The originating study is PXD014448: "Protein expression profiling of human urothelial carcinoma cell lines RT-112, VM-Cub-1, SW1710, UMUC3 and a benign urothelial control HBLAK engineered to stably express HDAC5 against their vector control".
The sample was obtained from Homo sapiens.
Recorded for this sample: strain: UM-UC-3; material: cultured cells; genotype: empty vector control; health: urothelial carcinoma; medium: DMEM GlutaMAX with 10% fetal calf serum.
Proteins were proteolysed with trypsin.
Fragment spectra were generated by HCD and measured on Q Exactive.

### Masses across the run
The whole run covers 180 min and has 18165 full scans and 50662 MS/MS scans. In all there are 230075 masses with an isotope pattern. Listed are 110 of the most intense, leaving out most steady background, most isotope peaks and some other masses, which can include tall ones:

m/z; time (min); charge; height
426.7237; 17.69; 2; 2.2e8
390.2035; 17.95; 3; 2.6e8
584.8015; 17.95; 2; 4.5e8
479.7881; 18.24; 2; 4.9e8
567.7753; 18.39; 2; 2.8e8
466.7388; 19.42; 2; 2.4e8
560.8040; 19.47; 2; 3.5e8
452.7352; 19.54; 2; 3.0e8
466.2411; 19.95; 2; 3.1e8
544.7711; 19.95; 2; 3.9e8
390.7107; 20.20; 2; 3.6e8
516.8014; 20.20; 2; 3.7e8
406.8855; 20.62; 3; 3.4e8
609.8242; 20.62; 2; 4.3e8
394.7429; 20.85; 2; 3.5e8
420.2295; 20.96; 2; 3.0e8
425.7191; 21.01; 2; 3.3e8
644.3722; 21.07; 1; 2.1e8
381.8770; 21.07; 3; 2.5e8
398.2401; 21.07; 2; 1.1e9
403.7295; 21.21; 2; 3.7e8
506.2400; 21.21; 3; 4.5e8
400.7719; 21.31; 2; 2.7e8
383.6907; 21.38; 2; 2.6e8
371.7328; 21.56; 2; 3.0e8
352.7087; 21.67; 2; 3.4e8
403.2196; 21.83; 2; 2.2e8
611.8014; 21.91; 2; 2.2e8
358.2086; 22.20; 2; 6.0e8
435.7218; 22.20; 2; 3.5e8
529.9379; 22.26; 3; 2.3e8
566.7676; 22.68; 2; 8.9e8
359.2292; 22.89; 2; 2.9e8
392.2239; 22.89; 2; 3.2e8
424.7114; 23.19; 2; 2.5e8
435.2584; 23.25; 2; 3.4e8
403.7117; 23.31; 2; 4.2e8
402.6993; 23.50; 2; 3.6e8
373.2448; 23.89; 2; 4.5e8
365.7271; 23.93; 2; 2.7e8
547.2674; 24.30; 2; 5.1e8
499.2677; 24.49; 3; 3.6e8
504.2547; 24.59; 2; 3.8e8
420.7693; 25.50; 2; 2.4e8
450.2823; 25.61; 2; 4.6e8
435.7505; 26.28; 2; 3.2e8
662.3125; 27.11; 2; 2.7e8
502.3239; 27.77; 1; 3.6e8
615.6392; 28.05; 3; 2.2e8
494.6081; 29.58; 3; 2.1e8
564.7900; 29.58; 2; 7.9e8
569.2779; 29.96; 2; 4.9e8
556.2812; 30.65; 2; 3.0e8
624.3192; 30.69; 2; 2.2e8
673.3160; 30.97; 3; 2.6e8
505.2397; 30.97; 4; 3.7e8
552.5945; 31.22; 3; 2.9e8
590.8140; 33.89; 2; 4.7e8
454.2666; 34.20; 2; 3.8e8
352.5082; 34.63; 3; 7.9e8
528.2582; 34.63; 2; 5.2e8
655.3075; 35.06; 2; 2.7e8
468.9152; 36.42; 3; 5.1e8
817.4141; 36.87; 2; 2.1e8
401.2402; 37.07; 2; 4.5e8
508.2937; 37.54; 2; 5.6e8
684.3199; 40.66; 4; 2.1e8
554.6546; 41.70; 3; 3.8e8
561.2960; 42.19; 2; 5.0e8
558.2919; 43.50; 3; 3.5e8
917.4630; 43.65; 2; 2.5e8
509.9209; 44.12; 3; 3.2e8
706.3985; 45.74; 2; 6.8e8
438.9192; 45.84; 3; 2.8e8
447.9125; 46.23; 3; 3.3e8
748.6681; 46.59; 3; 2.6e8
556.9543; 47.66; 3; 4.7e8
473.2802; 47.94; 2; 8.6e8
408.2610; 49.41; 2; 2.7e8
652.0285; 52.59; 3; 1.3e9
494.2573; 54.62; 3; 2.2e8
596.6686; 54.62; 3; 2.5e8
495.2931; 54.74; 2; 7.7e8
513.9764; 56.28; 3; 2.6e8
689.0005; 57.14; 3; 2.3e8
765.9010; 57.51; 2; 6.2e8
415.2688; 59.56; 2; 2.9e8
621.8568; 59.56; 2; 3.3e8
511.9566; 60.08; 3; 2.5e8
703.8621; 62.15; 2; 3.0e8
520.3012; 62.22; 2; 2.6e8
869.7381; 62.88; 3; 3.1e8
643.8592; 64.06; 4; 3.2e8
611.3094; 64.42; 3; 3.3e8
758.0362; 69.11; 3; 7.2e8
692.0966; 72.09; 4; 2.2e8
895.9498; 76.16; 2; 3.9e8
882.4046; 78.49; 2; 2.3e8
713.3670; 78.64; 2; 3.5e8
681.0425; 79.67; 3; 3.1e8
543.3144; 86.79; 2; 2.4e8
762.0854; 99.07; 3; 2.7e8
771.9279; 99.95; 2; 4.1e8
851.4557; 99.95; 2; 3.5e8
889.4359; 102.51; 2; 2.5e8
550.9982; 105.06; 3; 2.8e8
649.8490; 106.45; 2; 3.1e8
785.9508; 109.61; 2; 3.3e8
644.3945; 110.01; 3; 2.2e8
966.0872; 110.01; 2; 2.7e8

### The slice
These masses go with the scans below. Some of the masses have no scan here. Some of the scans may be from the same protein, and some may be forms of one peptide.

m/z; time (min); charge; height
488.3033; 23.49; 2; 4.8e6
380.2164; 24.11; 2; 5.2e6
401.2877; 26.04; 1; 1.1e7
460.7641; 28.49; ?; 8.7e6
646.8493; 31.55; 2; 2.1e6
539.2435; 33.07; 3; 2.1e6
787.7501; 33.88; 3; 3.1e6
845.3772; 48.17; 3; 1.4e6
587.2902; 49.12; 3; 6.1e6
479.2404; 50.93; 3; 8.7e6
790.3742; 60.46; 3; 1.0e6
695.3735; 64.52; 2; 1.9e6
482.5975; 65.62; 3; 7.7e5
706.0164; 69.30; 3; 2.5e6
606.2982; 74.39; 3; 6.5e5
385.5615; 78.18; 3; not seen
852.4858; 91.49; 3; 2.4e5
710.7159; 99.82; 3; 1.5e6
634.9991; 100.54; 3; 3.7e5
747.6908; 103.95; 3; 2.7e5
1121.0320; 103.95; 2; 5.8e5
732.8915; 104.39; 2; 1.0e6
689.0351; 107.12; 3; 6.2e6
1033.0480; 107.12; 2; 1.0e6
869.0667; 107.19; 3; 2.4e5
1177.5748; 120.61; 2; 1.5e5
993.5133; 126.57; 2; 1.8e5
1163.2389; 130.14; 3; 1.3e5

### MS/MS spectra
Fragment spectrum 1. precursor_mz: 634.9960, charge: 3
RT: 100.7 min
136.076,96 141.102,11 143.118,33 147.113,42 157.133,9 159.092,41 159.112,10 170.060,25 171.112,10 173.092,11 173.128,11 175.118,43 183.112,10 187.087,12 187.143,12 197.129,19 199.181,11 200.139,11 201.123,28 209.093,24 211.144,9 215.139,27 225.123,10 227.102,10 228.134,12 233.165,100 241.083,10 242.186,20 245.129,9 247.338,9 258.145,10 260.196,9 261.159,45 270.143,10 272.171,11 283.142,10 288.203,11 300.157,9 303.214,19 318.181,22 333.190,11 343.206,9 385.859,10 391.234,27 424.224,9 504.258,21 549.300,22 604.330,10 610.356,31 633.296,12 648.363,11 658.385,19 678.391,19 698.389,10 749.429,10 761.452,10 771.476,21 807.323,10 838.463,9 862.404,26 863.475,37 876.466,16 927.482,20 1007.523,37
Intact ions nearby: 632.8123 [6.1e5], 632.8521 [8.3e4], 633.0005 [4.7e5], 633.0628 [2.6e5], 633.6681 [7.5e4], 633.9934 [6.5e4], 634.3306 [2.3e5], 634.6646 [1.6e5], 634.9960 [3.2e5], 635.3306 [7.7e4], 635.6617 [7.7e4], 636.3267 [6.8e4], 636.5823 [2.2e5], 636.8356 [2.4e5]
Putative IDs:
1. DKIFYLFLTQEGNWK as its M+1 isotope, 0.50
Source protein: Sorting nexin-4 (SNX4, O95219), if the peptide is right
What each peak is: imm. Y (136.076), y1 (147.113), imm. W (159.092), b2-NH3 (227.102), y2 (333.190), IFY internal (424.224), y4 (504.258), y5 (633.296), y7 (862.404), b7 (927.482)

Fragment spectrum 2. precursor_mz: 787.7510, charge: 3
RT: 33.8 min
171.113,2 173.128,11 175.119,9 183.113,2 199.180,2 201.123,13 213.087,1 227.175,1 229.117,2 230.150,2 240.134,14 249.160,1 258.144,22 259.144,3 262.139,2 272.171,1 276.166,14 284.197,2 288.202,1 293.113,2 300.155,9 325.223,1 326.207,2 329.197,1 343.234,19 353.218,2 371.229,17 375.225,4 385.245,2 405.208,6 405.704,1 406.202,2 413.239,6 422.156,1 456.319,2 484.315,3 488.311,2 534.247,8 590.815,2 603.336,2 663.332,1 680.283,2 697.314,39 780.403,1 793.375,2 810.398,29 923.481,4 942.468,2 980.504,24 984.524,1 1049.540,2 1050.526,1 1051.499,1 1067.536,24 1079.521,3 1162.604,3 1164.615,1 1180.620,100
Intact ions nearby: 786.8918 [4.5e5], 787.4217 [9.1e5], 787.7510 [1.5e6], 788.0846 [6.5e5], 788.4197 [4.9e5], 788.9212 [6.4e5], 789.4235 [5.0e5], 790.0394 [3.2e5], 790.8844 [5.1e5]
Putative IDs: none found

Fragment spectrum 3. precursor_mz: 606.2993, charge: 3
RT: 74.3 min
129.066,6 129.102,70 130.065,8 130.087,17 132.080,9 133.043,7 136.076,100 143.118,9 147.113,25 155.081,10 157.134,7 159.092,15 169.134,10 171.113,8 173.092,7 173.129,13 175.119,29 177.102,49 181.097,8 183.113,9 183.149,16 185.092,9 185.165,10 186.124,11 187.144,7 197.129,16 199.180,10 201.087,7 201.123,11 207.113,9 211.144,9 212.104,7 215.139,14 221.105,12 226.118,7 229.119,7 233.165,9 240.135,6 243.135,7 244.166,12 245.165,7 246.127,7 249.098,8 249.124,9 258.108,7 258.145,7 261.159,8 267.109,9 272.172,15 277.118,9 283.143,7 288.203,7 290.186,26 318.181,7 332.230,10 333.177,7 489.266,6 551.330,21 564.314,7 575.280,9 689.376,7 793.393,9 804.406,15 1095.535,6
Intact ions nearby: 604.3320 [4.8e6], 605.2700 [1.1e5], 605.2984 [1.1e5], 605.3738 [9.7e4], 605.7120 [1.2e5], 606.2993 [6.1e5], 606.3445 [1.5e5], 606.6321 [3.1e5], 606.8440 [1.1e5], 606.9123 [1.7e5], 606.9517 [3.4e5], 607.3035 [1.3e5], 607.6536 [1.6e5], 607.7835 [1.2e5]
Putative IDs:
1. [Carbamidomethyl]-FLQEFYQDDELGKK, 0.70
Source protein: DNA replication licensing factor MCM7 (MCM7, P33993), if the peptide is right
What each peak is: y1-H2O (129.102), y1-NH3 (130.087), imm. Y (136.076), y1 (147.113), a1 (177.102), a2 (290.186), b2 (318.181), y3 (332.230), b4 (575.280), y6 (689.376), y7 (804.406), y9 (1095.535)

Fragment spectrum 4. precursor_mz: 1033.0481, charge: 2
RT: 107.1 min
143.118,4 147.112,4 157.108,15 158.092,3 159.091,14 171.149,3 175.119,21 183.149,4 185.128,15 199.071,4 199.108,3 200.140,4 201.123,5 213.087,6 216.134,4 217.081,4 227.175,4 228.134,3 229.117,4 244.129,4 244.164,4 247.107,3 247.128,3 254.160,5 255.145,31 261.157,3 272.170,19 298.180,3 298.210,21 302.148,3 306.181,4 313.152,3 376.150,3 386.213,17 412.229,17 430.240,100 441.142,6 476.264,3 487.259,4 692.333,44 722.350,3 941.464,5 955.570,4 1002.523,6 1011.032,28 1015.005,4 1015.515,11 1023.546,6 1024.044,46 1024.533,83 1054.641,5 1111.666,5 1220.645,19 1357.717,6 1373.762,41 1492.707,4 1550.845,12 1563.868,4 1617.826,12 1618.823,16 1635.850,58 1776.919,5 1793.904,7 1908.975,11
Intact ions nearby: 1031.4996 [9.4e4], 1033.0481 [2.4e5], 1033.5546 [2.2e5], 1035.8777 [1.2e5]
Putative IDs:
1. RPFGISALIVGFDFDGTPR, 0.99
Source protein: Proteasome subunit alpha type-7 (PSMA7, O14818)
What each peak is: y1-H2O (157.108), y1-NH3 (158.092), y1 (175.119), AL internal (185.128), TP internal (199.108), IS internal (201.123), LI internal (227.175), b2 (254.160), y2-NH3 (255.145), y2 (272.170), ALI internal (298.210), PFG internal (302.148), y4-H2O (412.229), y4 (430.240), y6 (692.333), b9 (955.570), p-H2O^2+ (1024.044), p-NH3^2+ (1024.533), b10 (1054.641), b11 (1111.666), b13 (1373.762), b15-H2O (1617.826), b15-NH3 (1618.823), b15 (1635.850), b17-NH3 (1776.919), b17 (1793.904), y18 (1908.975)

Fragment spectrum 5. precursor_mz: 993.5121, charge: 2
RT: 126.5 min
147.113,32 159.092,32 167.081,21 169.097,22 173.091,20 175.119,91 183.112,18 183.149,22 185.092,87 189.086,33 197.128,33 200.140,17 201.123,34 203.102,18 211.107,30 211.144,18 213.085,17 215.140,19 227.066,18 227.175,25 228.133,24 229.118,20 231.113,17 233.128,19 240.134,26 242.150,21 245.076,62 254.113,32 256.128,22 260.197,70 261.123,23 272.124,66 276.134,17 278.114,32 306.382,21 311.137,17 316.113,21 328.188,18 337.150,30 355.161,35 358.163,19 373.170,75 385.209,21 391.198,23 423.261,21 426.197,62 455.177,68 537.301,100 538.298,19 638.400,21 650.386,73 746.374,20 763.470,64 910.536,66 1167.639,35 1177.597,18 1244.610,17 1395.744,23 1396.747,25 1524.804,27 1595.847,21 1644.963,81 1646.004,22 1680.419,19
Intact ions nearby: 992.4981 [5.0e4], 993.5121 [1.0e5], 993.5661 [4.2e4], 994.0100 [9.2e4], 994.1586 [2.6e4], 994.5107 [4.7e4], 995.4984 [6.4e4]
Putative IDs:
1. STTTAEDIEQFLLNYLK, 0.99
Source protein: TELO2-interacting protein 1 homolog (TTI1, O43156)
What each peak is: y1 (147.113), b2 (189.086), y2 (260.197), b3-H2O (272.124), AED internal (316.113), EDI internal (358.163), b4-H2O (373.170), LNY internal (391.198), y3 (423.261), y4 (537.301), y5 (650.386), y6 (763.470), y7 (910.536), y9 (1167.639), y11 (1395.744), y11 iso1 (1396.747), y12 (1524.804), y13 (1595.847)

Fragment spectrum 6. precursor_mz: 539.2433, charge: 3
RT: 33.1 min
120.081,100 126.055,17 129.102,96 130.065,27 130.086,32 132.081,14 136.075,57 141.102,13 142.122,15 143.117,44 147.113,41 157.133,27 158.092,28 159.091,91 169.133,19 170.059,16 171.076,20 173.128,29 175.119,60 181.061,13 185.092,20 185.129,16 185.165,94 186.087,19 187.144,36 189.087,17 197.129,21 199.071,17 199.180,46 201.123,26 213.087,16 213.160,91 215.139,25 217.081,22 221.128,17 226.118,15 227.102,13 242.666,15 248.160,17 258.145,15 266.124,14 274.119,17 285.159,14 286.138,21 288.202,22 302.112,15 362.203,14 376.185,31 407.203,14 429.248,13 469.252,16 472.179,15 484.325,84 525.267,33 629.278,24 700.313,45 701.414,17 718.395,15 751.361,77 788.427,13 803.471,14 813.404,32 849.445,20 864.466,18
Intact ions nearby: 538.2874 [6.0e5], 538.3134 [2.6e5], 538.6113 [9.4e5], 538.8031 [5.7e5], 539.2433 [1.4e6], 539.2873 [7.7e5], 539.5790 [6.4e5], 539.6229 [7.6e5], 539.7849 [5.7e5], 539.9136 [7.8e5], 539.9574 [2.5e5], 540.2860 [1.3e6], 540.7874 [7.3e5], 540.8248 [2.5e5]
Putative IDs:
1. ESDWDGIIAC[Carbamidomethyl]HQGK, 0.90
Source protein: WD repeat-containing protein 36 (WDR36, Q8NI36)
What each peak is: y1-H2O (129.102), y1-NH3 (130.086), y1 (147.113), imm. W (159.091), a2 (189.087), b2-H2O (199.071), b2 (217.081), y7^2+ (407.203), y4 (469.252), y5 (629.278), y6 (700.313), y7 (813.404)

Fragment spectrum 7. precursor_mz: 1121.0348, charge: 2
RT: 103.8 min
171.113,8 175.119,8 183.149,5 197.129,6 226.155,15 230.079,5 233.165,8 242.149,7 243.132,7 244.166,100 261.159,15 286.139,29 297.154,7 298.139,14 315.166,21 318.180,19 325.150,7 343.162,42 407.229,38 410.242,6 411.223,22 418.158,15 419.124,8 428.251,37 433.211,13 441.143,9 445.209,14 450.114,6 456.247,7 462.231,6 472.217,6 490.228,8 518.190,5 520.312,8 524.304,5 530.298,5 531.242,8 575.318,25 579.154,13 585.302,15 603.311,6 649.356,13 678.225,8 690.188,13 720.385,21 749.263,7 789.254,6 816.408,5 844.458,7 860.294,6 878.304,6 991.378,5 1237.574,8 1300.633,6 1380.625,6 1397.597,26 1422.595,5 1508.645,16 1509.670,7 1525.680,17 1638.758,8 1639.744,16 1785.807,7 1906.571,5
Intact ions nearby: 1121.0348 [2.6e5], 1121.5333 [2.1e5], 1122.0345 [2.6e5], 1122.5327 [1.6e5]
Putative IDs:
1. LGDGLFLQC[Carbamidomethyl]C[Carbamidomethyl]EEVAELYPK, 0.99
Source protein: Isocitrate dehydrogenase [NAD] subunit beta, mitochondrial (IDH3B, O43837)
What each peak is: b2 (171.113), y2-H2O (226.155), GDG internal (230.079), LF-CO internal (233.165), LQ internal (242.149), EL internal (243.132), y2 (244.166), LF internal (261.159), b3 (286.139), a4 (315.166), GLF internal (318.180), b4-H2O (325.150), b4 (343.162), y3 (407.229), C[Carbamidomethyl]EE internal (419.124), a5 (428.251), DGLF internal (433.211), C[Carbamidomethyl]C[Carbamidomethyl]E internal (450.114), b5 (456.247), C[Carbamidomethyl]EEV internal (518.190), y4 (520.312), a6 (575.318), C[Carbamidomethyl]C[Carbamidomethyl]EE internal (579.154), b6-H2O (585.302), b6 (603.311), y5 (649.356), y6 (720.385), b8 (844.458), y10 (1237.574), y11 (1397.597), b12 (1422.595), y12-NH3 (1508.645), y12 (1525.680), y13 (1638.758), y14 (1785.807)

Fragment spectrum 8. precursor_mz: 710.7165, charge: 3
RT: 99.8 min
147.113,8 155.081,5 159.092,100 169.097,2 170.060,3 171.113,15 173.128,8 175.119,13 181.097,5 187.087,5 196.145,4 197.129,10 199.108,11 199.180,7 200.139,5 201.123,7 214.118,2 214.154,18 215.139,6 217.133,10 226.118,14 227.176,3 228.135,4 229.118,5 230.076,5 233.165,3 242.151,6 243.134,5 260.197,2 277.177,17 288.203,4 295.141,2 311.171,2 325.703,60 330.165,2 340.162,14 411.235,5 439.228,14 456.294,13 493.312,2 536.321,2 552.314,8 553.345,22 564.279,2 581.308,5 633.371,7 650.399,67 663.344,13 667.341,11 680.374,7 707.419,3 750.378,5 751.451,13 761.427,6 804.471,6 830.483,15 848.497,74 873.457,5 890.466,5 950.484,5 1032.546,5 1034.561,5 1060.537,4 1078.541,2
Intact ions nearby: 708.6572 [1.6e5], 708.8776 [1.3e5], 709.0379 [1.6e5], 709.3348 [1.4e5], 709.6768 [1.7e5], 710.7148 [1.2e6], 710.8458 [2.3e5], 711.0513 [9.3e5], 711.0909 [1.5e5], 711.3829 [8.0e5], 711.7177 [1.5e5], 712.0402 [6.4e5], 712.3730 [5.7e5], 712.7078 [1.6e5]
Putative IDs:
1. QLPQNVLDTSWPTPPPALR, 0.99
Source protein: Unconventional myosin-Ic (MYO1C, O00159)
What each peak is: imm. W (159.092), PA internal (169.097), PT-CO internal (171.113), y1 (175.119), PT-H2O internal (181.097), PT internal (199.108), LD-CO internal (201.123), NV internal (214.118), a2 (214.154), PQ internal (226.118), LD internal (229.118), b2 (242.151), y5^2+ (277.177), y2 (288.203), y6^2+ (325.703), LDT internal (330.165), PQN internal (340.162), PQNV internal (439.228), y4 (456.294), y5-NH3 (536.321), PQNVL internal (552.314), y5 (553.345), b5-NH3 (564.279), b5 (581.308), y6-NH3 (633.371), y6 (650.399), b6-NH3 (663.344), PQNVLD internal (667.341), b6 (680.374), y7 (751.451), y8-H2O (830.483), y8 (848.497), b8-H2O (890.466)

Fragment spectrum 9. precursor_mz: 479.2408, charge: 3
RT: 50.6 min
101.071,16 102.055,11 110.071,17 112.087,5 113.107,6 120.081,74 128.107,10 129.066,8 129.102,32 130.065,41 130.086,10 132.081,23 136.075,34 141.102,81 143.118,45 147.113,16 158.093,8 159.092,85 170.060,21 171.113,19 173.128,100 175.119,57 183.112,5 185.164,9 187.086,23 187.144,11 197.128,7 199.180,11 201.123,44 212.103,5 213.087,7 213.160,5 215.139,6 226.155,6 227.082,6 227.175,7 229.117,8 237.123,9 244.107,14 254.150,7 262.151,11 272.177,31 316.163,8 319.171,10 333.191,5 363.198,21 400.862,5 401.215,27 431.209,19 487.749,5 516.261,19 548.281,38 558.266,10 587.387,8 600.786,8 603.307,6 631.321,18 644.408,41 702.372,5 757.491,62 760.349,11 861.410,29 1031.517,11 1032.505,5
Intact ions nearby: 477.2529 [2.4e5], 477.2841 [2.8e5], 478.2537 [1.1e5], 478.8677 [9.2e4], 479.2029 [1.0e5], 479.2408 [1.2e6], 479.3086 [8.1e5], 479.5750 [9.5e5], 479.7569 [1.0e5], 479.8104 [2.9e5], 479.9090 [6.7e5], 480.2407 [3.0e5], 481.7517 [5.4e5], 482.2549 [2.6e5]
Putative IDs:
1. RRAC[Carbamidomethyl]SETLAESR, 0.90
Source protein: Zinc finger protein 839 (ZNF839, A8K0R7)
What each peak is: imm. E (102.055), imm. R-NH3 (112.087), y1-NH3 (158.093), y1 (175.119), y2 (262.151), b5^2+ (316.163), b7^2+ (431.209), b8^2+ (487.749), b5 (631.321), b6 (760.349), b7 (861.410)

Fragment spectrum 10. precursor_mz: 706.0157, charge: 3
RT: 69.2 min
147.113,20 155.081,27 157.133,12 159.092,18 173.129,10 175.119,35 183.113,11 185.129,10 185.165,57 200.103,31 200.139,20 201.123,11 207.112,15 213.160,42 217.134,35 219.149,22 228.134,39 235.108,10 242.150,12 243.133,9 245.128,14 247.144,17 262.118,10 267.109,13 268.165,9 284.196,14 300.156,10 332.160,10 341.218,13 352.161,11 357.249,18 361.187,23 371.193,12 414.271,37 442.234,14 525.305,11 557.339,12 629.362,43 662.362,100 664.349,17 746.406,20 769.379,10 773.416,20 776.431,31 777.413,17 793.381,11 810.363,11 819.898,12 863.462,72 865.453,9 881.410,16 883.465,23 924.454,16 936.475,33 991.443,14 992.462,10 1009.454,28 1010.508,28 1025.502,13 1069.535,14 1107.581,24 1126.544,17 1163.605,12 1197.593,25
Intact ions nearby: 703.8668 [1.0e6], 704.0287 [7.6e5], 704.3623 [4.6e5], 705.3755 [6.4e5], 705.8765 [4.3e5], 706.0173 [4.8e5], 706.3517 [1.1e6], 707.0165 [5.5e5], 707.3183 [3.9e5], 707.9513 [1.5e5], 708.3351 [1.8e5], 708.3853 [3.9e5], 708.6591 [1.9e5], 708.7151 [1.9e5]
Putative IDs:
1. GAALDVHESEPFSFSQGPLK, 0.99
Source protein: C-terminal-binding protein 1 (CTBP1, Q13363)
What each peak is: y1 (147.113), b3 (200.103), GPL internal (268.165), ALD internal (300.156), PFS internal (332.160), DVH internal (352.161), y3 (357.249), AALD internal (371.193), y4 (414.271), y5-NH3 (525.305), y6 (629.362), y7 (776.431), b8 (793.381), y8 (863.462), b10-H2O (991.443), b10 (1009.454), y10 (1107.581)
Likely co-fragmented peptide: VLATTFDPYLGGR (2+), giving y1 (175.119), b2 (213.160), b3 (284.196), y6 (662.362), y8 (924.454), y9 (1025.502), y10 (1126.544), y11 (1197.593)

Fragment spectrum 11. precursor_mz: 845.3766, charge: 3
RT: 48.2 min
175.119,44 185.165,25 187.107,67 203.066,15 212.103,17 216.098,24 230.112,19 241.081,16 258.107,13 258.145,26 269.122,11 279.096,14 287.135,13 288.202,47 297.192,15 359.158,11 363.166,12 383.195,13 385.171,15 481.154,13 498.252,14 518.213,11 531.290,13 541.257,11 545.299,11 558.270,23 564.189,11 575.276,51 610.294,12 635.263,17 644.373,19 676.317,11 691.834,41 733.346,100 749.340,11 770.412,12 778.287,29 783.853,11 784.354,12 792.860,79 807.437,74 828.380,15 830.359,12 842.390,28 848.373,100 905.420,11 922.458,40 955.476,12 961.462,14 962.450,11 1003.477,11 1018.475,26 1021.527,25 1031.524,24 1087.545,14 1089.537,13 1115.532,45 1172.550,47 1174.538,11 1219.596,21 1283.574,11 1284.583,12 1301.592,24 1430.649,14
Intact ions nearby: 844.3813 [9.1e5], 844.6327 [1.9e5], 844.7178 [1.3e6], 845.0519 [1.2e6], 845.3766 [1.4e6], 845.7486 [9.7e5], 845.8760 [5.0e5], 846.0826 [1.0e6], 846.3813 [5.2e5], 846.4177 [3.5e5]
Putative IDs: no reliable match

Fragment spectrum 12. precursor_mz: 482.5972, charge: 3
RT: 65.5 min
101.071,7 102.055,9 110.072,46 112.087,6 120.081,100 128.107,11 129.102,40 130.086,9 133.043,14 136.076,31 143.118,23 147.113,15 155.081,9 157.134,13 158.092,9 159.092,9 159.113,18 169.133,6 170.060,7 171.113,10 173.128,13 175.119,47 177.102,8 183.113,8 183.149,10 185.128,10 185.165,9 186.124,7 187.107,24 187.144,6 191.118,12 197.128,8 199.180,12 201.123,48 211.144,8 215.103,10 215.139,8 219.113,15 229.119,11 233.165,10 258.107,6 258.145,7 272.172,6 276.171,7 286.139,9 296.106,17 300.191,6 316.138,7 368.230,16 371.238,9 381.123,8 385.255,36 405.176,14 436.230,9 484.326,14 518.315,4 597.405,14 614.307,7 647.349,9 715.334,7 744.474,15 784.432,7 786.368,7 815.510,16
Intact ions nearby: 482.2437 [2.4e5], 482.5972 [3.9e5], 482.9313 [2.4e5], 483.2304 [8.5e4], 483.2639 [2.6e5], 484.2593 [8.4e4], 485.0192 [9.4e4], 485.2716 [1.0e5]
Putative IDs:
1. C[Carbamidomethyl]YGLHAFIVPIR, 0.99
Source protein: Peroxisomal acyl-coenzyme A oxidase 1 (ACOX1, Q15067)
What each peak is: imm. H (110.072), imm. R-NH3 (112.087), imm. F (120.081), a1 (133.043), imm. Y (136.076), GL-CO internal (143.118), y1-NH3 (158.092), VP-CO internal (169.133), GL internal (171.113), y1 (175.119), PI-CO internal (183.149), AF-CO internal (191.118), VP internal (197.128), PI internal (211.144), AF internal (219.113), a2 (296.106), b5^2+ (316.138), y3-NH3 (368.230), b3 (381.123), y3 (385.255), y4 (484.326), y5 (597.405), y6 (744.474), y7 (815.510)

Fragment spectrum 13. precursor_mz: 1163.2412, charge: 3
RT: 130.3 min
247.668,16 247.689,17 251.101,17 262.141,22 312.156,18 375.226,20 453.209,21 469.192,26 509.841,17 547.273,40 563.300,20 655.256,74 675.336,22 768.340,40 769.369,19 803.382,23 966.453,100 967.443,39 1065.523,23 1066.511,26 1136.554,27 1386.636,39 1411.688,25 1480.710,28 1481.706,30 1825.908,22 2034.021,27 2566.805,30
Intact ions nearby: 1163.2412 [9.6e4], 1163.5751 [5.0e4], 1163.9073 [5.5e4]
Putative IDs:
1. [Gln->pyro-Glu]-QLDEGEISTIDKVSVLDYLSYAVYQQGDLDK, 0.90
Source protein: Prolyl 4-hydroxylase subunit alpha-1 (P4HA1, P13674)
What each peak is: SY internal (251.101), y2 (262.141), a3 (312.156), y3 (375.226), b4 (469.192), y5 (547.273), b6 (655.256), y6 (675.336), b7 (768.340), y7 (803.382), y8 (966.453), y9 (1065.523), y10 (1136.554), y12 (1386.636), b13 (1411.688), b14-H2O (1480.710), b14-NH3 (1481.706), b17 (1825.908)

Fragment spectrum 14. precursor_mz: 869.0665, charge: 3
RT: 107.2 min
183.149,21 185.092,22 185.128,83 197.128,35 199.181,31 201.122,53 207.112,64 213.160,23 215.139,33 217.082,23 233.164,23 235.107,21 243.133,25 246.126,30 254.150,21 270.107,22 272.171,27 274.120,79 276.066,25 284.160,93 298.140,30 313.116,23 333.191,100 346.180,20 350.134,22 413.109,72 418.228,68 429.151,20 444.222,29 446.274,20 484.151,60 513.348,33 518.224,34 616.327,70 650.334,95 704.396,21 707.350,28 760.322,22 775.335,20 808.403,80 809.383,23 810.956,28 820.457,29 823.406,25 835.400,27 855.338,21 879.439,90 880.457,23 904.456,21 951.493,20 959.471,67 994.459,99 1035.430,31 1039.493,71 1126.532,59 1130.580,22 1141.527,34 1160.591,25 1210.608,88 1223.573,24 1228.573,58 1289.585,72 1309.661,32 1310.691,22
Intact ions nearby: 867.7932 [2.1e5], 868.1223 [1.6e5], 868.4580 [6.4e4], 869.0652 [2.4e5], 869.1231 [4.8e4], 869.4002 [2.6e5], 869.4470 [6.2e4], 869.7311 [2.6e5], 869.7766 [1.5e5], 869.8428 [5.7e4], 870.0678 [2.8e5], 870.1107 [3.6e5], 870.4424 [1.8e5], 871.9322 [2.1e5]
Putative IDs:
1. VAWSPC[Carbamidomethyl]GNYLASASFDATTC[Carbamidomethyl]IWK, 0.90
Source protein: Probable cytosolic iron-sulfur protein assembly protein CIAO1 (CIAO1, O76071)
What each peak is: y2 (333.191), SFD internal (350.134), PC[Carbamidomethyl]GN internal (429.151), b4 (444.222), y3 (446.274), y5 (707.350), y6 (808.403), b8-NH3 (855.338), y7 (879.439), y8 (994.459), b9 (1035.430), y9 (1141.527), y10 (1228.573)

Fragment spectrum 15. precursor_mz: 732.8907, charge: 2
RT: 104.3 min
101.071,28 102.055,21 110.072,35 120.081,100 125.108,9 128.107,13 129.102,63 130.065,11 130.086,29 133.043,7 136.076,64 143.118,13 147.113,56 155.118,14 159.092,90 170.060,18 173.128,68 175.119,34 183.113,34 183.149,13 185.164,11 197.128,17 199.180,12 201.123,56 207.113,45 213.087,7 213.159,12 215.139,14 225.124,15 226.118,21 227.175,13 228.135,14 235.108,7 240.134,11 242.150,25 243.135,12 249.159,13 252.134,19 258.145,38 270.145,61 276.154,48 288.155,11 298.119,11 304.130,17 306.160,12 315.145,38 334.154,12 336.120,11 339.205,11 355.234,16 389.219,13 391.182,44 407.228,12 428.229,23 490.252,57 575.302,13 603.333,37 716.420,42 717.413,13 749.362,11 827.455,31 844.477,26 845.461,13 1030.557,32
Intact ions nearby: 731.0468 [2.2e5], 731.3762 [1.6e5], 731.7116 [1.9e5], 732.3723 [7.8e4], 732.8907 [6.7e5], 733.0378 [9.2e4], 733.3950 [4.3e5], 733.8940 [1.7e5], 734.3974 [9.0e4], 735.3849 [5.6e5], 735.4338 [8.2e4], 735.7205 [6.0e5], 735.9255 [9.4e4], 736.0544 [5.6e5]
Putative IDs:
1. LSSFWQLIVDEK, 0.99
Source protein: Stalled ribosome sensor GCN1 (GCN1, Q92616)
What each peak is: imm. Q (101.071), imm. E (102.055), imm. F (120.081), y1-H2O (129.102), y1-NH3 (130.086), y1 (147.113), imm. W (159.092), a2 (173.128), b2-H2O (183.113), IV-CO internal (185.164), LI-CO internal (199.180), b2 (201.123), SF-CO internal (207.113), IV internal (213.159), LI internal (227.175), SF internal (235.108), QL internal (242.150), y2-H2O (258.145), b3-H2O (270.145), y2 (276.154), b3 (288.155), FW-CO internal (306.160), WQ internal (315.145), FW internal (334.154), QLI internal (355.234), y3 (391.182), WQL internal (428.229), y4 (490.252), y5 (603.333), y6 (716.420), b6 (749.362), y7-NH3 (827.455), y7 (844.477), y8 (1030.557)

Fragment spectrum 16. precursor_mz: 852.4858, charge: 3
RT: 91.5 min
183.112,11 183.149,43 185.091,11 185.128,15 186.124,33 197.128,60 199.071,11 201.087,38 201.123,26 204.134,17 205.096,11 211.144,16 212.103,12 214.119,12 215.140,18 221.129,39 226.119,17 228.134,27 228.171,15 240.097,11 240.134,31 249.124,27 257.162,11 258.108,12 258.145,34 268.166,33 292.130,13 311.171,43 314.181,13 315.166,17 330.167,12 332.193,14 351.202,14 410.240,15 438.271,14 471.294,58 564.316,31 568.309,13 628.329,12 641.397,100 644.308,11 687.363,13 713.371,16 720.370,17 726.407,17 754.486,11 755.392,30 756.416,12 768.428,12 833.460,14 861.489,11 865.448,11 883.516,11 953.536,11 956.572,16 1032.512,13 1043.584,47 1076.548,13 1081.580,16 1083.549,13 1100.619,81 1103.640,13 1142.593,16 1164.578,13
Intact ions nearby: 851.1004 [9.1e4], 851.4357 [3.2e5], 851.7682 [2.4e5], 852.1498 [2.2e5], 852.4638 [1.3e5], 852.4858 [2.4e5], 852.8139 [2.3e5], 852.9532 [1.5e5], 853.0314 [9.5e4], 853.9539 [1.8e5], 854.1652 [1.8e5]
Putative IDs:
1. KQEIEKPVAVSELFTTLPIVQGK as its M+1 isotope, 0.85
Source protein: Ribonuclease P protein subunit p30 (RPP30, P78346)
What each peak is: b3-NH3^2+ (185.091), y2-H2O (186.124), y2 (204.134), b2-NH3 (240.134), b2 (257.162), AVS internal (258.145), PVA internal (268.166), y3-H2O (314.181), y3-NH3 (315.166), SEL internal (330.167), y3 (332.193), PIVQ internal (438.271), b5 (628.329), y6 (641.397), b13^2+ (726.407), y7 (754.486), b6 (756.416), y9 (956.572), y10 (1103.640)

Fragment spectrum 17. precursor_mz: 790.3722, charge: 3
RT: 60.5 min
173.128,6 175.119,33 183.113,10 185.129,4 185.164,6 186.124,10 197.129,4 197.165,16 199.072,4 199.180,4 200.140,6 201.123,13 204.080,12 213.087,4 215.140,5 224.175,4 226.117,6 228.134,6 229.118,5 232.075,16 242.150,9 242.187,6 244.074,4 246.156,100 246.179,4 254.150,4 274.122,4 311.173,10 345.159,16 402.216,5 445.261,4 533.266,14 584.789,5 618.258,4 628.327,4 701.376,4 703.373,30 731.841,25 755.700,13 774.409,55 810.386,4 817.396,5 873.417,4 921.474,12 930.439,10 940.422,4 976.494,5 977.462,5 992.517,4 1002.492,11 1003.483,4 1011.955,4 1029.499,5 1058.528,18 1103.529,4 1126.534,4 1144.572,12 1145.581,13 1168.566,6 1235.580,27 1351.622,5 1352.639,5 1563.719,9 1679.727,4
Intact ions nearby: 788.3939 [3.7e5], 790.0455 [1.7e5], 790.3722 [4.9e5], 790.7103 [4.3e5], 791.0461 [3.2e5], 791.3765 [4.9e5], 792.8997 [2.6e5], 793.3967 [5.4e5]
Putative IDs: unknown

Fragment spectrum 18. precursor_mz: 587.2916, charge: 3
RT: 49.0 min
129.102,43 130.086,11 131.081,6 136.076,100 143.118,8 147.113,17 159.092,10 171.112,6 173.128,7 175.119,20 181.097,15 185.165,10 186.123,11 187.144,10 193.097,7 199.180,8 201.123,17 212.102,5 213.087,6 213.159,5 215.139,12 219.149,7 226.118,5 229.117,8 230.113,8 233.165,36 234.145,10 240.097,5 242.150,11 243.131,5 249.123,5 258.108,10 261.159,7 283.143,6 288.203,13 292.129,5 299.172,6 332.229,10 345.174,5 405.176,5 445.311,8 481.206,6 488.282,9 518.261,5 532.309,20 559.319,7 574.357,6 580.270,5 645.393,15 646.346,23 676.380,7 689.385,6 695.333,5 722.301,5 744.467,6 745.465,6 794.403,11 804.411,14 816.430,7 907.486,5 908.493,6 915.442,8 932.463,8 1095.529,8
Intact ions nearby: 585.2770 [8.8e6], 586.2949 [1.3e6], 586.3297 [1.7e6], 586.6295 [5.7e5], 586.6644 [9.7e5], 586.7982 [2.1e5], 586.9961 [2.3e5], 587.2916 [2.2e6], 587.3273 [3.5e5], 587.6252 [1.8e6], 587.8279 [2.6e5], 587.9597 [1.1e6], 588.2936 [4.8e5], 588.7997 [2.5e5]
Putative IDs:
1. FLQEFYQDDELGKK, 0.99
Source protein: DNA replication licensing factor MCM7 (MCM7, P33993)
What each peak is: y1-H2O (129.102), y1-NH3 (130.086), imm. Y (136.076), y1 (147.113), a2 (233.165), b2 (261.159), y3 (332.229), QEF internal (405.176), y4 (445.311), b4 (518.261), y5 (574.357), y6 (689.385), y7 (804.411), y8-NH3 (915.442), y8 (932.463), y9 (1095.529)

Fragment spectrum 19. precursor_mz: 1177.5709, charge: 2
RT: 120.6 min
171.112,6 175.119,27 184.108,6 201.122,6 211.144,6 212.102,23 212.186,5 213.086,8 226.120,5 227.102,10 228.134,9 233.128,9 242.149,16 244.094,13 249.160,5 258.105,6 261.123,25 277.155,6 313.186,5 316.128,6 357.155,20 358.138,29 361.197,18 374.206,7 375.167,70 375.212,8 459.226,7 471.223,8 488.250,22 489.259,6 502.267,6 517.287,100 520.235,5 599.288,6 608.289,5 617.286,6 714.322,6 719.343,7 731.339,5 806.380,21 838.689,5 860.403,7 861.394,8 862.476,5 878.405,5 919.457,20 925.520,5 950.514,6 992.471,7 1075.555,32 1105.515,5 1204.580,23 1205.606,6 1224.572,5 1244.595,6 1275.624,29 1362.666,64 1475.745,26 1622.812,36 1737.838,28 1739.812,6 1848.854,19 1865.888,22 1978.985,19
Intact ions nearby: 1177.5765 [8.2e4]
Putative IDs:
1. NPYLQDFLSAEGVLSSDGVWR as its M+1 isotope, 0.90
Source protein: Protein misato homolog 1 (MSTO1, Q9BUK6)
What each peak is: y1 (175.119), a2 (184.108), LS internal (201.122), b2 (212.102), PY-CO internal (233.128), LQ internal (242.149), QD internal (244.094), YL-CO internal (249.160), PY internal (261.123), YL internal (277.155), b3-H2O (357.155), b3-NH3 (358.138), y2 (361.197), PYL internal (374.206), b3 (375.167), b4-NH3 (471.223), b4 (488.250), PYLQ internal (502.267), y4 (517.287), YLQD internal (520.235), b5-NH3 (599.288), b6-NH3 (714.322), y6 (719.343), b6 (731.339), y7 (806.380), b7-H2O (860.403), b7-NH3 (861.394), b7 (878.405), y8 (919.457), y10 (1075.555), y11 (1204.580), y12 (1275.624), y13 (1362.666), y14 (1475.745), y15 (1622.812), y16 (1737.838), y17-NH3 (1848.854), y17 (1865.888), y18 (1978.985)

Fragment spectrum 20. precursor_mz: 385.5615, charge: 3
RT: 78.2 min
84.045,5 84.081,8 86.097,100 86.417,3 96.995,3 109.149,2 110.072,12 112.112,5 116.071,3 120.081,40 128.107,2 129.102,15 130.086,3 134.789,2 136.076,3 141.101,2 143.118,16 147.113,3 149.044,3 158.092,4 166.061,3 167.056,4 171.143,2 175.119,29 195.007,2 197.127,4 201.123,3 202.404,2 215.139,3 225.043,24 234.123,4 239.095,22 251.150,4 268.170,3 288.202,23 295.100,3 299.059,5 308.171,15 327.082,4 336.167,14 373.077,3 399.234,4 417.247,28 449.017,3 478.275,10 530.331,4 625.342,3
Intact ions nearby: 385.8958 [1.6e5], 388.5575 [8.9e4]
Putative IDs:
1. [Carbamidomethyl]-LHLGFIEIR, 0.55
2. LH[Carbamidomethyl]LGFIEIR, 0.15
Source protein: Putative RNA-binding protein Luc7-like 2 (LUC7L2, Q9Y383), if the peptide is right
What each peak is under the best match: imm. E-H2O (84.045), imm. L/I (86.097), imm. H (110.072), imm. F (120.081), a1 (143.118), y1-NH3 (158.092), y1 (175.119), HL internal (251.150), y2 (288.202), b2 (308.171), y3-H2O (399.234), y3 (417.247), b4 (478.275), y4 (530.331), b5 (625.342)

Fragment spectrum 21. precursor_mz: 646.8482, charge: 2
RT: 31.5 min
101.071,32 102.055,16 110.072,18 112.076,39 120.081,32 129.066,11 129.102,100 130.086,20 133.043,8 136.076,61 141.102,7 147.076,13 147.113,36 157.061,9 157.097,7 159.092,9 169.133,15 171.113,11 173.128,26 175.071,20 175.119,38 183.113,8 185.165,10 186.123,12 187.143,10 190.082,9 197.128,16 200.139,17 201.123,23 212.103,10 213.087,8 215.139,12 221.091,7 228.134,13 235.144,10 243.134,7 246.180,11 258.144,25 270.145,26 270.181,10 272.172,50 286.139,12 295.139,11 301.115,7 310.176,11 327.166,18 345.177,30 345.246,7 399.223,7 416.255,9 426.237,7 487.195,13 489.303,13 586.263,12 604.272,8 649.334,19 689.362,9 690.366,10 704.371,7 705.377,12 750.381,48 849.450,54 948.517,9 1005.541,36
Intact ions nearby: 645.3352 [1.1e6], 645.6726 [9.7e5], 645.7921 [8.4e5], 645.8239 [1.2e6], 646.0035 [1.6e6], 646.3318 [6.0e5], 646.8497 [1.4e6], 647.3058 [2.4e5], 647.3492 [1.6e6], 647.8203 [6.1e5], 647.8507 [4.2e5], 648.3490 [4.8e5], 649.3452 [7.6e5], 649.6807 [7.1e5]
Putative IDs:
1. VTSGVK[Carbamidomethyl]PASFDK, 0.60
2. VTSGVKPASFD[Carbamidomethyl]K, 0.05
Source protein: Serine/threonine-protein kinase WNK1 (WNK1, Q9H4A3), if the peptide is right
What each peak is under the best match: imm. F (120.081), y1-H2O (129.102), y1-NH3 (130.086), y1 (147.113), a2 (173.128), b2-H2O (183.113), b2 (201.123), b3-H2O (270.145), b4-H2O (327.166), b4 (345.177), b5-H2O (426.237), y7 (849.450), y8 (948.517), y9 (1005.541)

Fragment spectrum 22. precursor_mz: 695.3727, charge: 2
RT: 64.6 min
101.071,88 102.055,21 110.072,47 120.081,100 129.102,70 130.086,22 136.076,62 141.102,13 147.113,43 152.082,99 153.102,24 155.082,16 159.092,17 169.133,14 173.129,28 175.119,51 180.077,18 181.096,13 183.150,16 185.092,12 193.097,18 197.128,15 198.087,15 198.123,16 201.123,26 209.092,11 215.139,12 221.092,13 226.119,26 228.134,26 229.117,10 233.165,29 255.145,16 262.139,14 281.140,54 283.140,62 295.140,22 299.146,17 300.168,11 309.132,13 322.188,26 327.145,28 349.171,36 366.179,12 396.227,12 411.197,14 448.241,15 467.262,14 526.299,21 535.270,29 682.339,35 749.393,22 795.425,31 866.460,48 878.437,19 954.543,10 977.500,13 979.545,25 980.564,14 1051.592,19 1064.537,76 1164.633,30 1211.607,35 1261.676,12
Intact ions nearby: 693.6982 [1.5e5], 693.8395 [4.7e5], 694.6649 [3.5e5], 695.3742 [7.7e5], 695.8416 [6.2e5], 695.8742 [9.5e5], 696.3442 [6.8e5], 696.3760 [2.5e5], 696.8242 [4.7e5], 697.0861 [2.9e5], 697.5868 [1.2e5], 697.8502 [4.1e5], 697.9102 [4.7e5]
Putative IDs:
1. [Carbamidomethyl]-APGQLALFSVSDK, 0.85
Source protein: Bifunctional purine biosynthesis protein ATIC (ATIC, P31939)
What each peak is: a1 (101.071), imm. F (120.081), y1-H2O (129.102), y1-NH3 (130.086), y1 (147.113), a2 (198.123), b2 (226.119), a3 (255.145), y2 (262.139), b3 (283.140), y3 (349.171), PGQL internal (396.227), b4 (411.197), y4 (448.241), PGQLA internal (467.262), y5 (535.270), y6 (682.339), y7 (795.425), y8 (866.460), y9 (979.545), y11 (1164.633), y12 (1261.676)

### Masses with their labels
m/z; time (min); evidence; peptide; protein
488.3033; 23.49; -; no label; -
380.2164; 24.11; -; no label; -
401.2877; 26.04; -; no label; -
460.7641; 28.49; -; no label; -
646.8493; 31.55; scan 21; VTSGVK[Carbamidomethyl]PASFDK (uncertain); WNK1, if the peptide is right
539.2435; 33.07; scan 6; ESDWDGIIAC[Carbamidomethyl]HQGK; WDR36
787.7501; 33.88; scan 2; no label; -
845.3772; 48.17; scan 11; no label; -
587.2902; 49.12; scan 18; FLQEFYQDDELGKK; MCM7
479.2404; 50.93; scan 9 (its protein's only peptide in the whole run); RRAC[Carbamidomethyl]SETLAESR; ZNF839 (rests on one peptide)
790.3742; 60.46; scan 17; no label; -
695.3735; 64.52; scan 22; [Carbamidomethyl]-APGQLALFSVSDK; ATIC
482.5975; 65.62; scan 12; C[Carbamidomethyl]YGLHAFIVPIR; ACOX1
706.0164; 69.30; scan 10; GAALDVHESEPFSFSQGPLK; CTBP1
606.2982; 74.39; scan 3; [Carbamidomethyl]-FLQEFYQDDELGKK (uncertain); MCM7, if the peptide is right
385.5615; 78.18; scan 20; [Carbamidomethyl]-LHLGFIEIR (uncertain); LUC7L2, if the peptide is right
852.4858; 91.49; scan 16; KQEIEKPVAVSELFTTLPIVQGK as its M+1 isotope; RPP30
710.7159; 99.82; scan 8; QLPQNVLDTSWPTPPPALR; MYO1C
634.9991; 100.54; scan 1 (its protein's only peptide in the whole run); DKIFYLFLTQEGNWK as its M+1 isotope (only a guess); SNX4, if the peptide is right (rests on one peptide)
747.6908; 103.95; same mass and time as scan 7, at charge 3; LGDGLFLQC[Carbamidomethyl]C[Carbamidomethyl]EEVAELYPK; IDH3B
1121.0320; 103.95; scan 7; LGDGLFLQC[Carbamidomethyl]C[Carbamidomethyl]EEVAELYPK; IDH3B
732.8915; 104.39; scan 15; LSSFWQLIVDEK; GCN1
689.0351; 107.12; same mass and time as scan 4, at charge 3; RPFGISALIVGFDFDGTPR; PSMA7
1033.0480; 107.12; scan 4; RPFGISALIVGFDFDGTPR; PSMA7
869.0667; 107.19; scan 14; VAWSPC[Carbamidomethyl]GNYLASASFDATTC[Carbamidomethyl]IWK; CIAO1
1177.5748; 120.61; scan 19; NPYLQDFLSAEGVLSSDGVWR as its M+1 isotope; MSTO1
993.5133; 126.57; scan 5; STTTAEDIEQFLLNYLK; TTI1
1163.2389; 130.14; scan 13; [Gln->pyro-Glu]-QLDEGEISTIDKVSVLDYLSYAVYQQGDLDK; P4HA1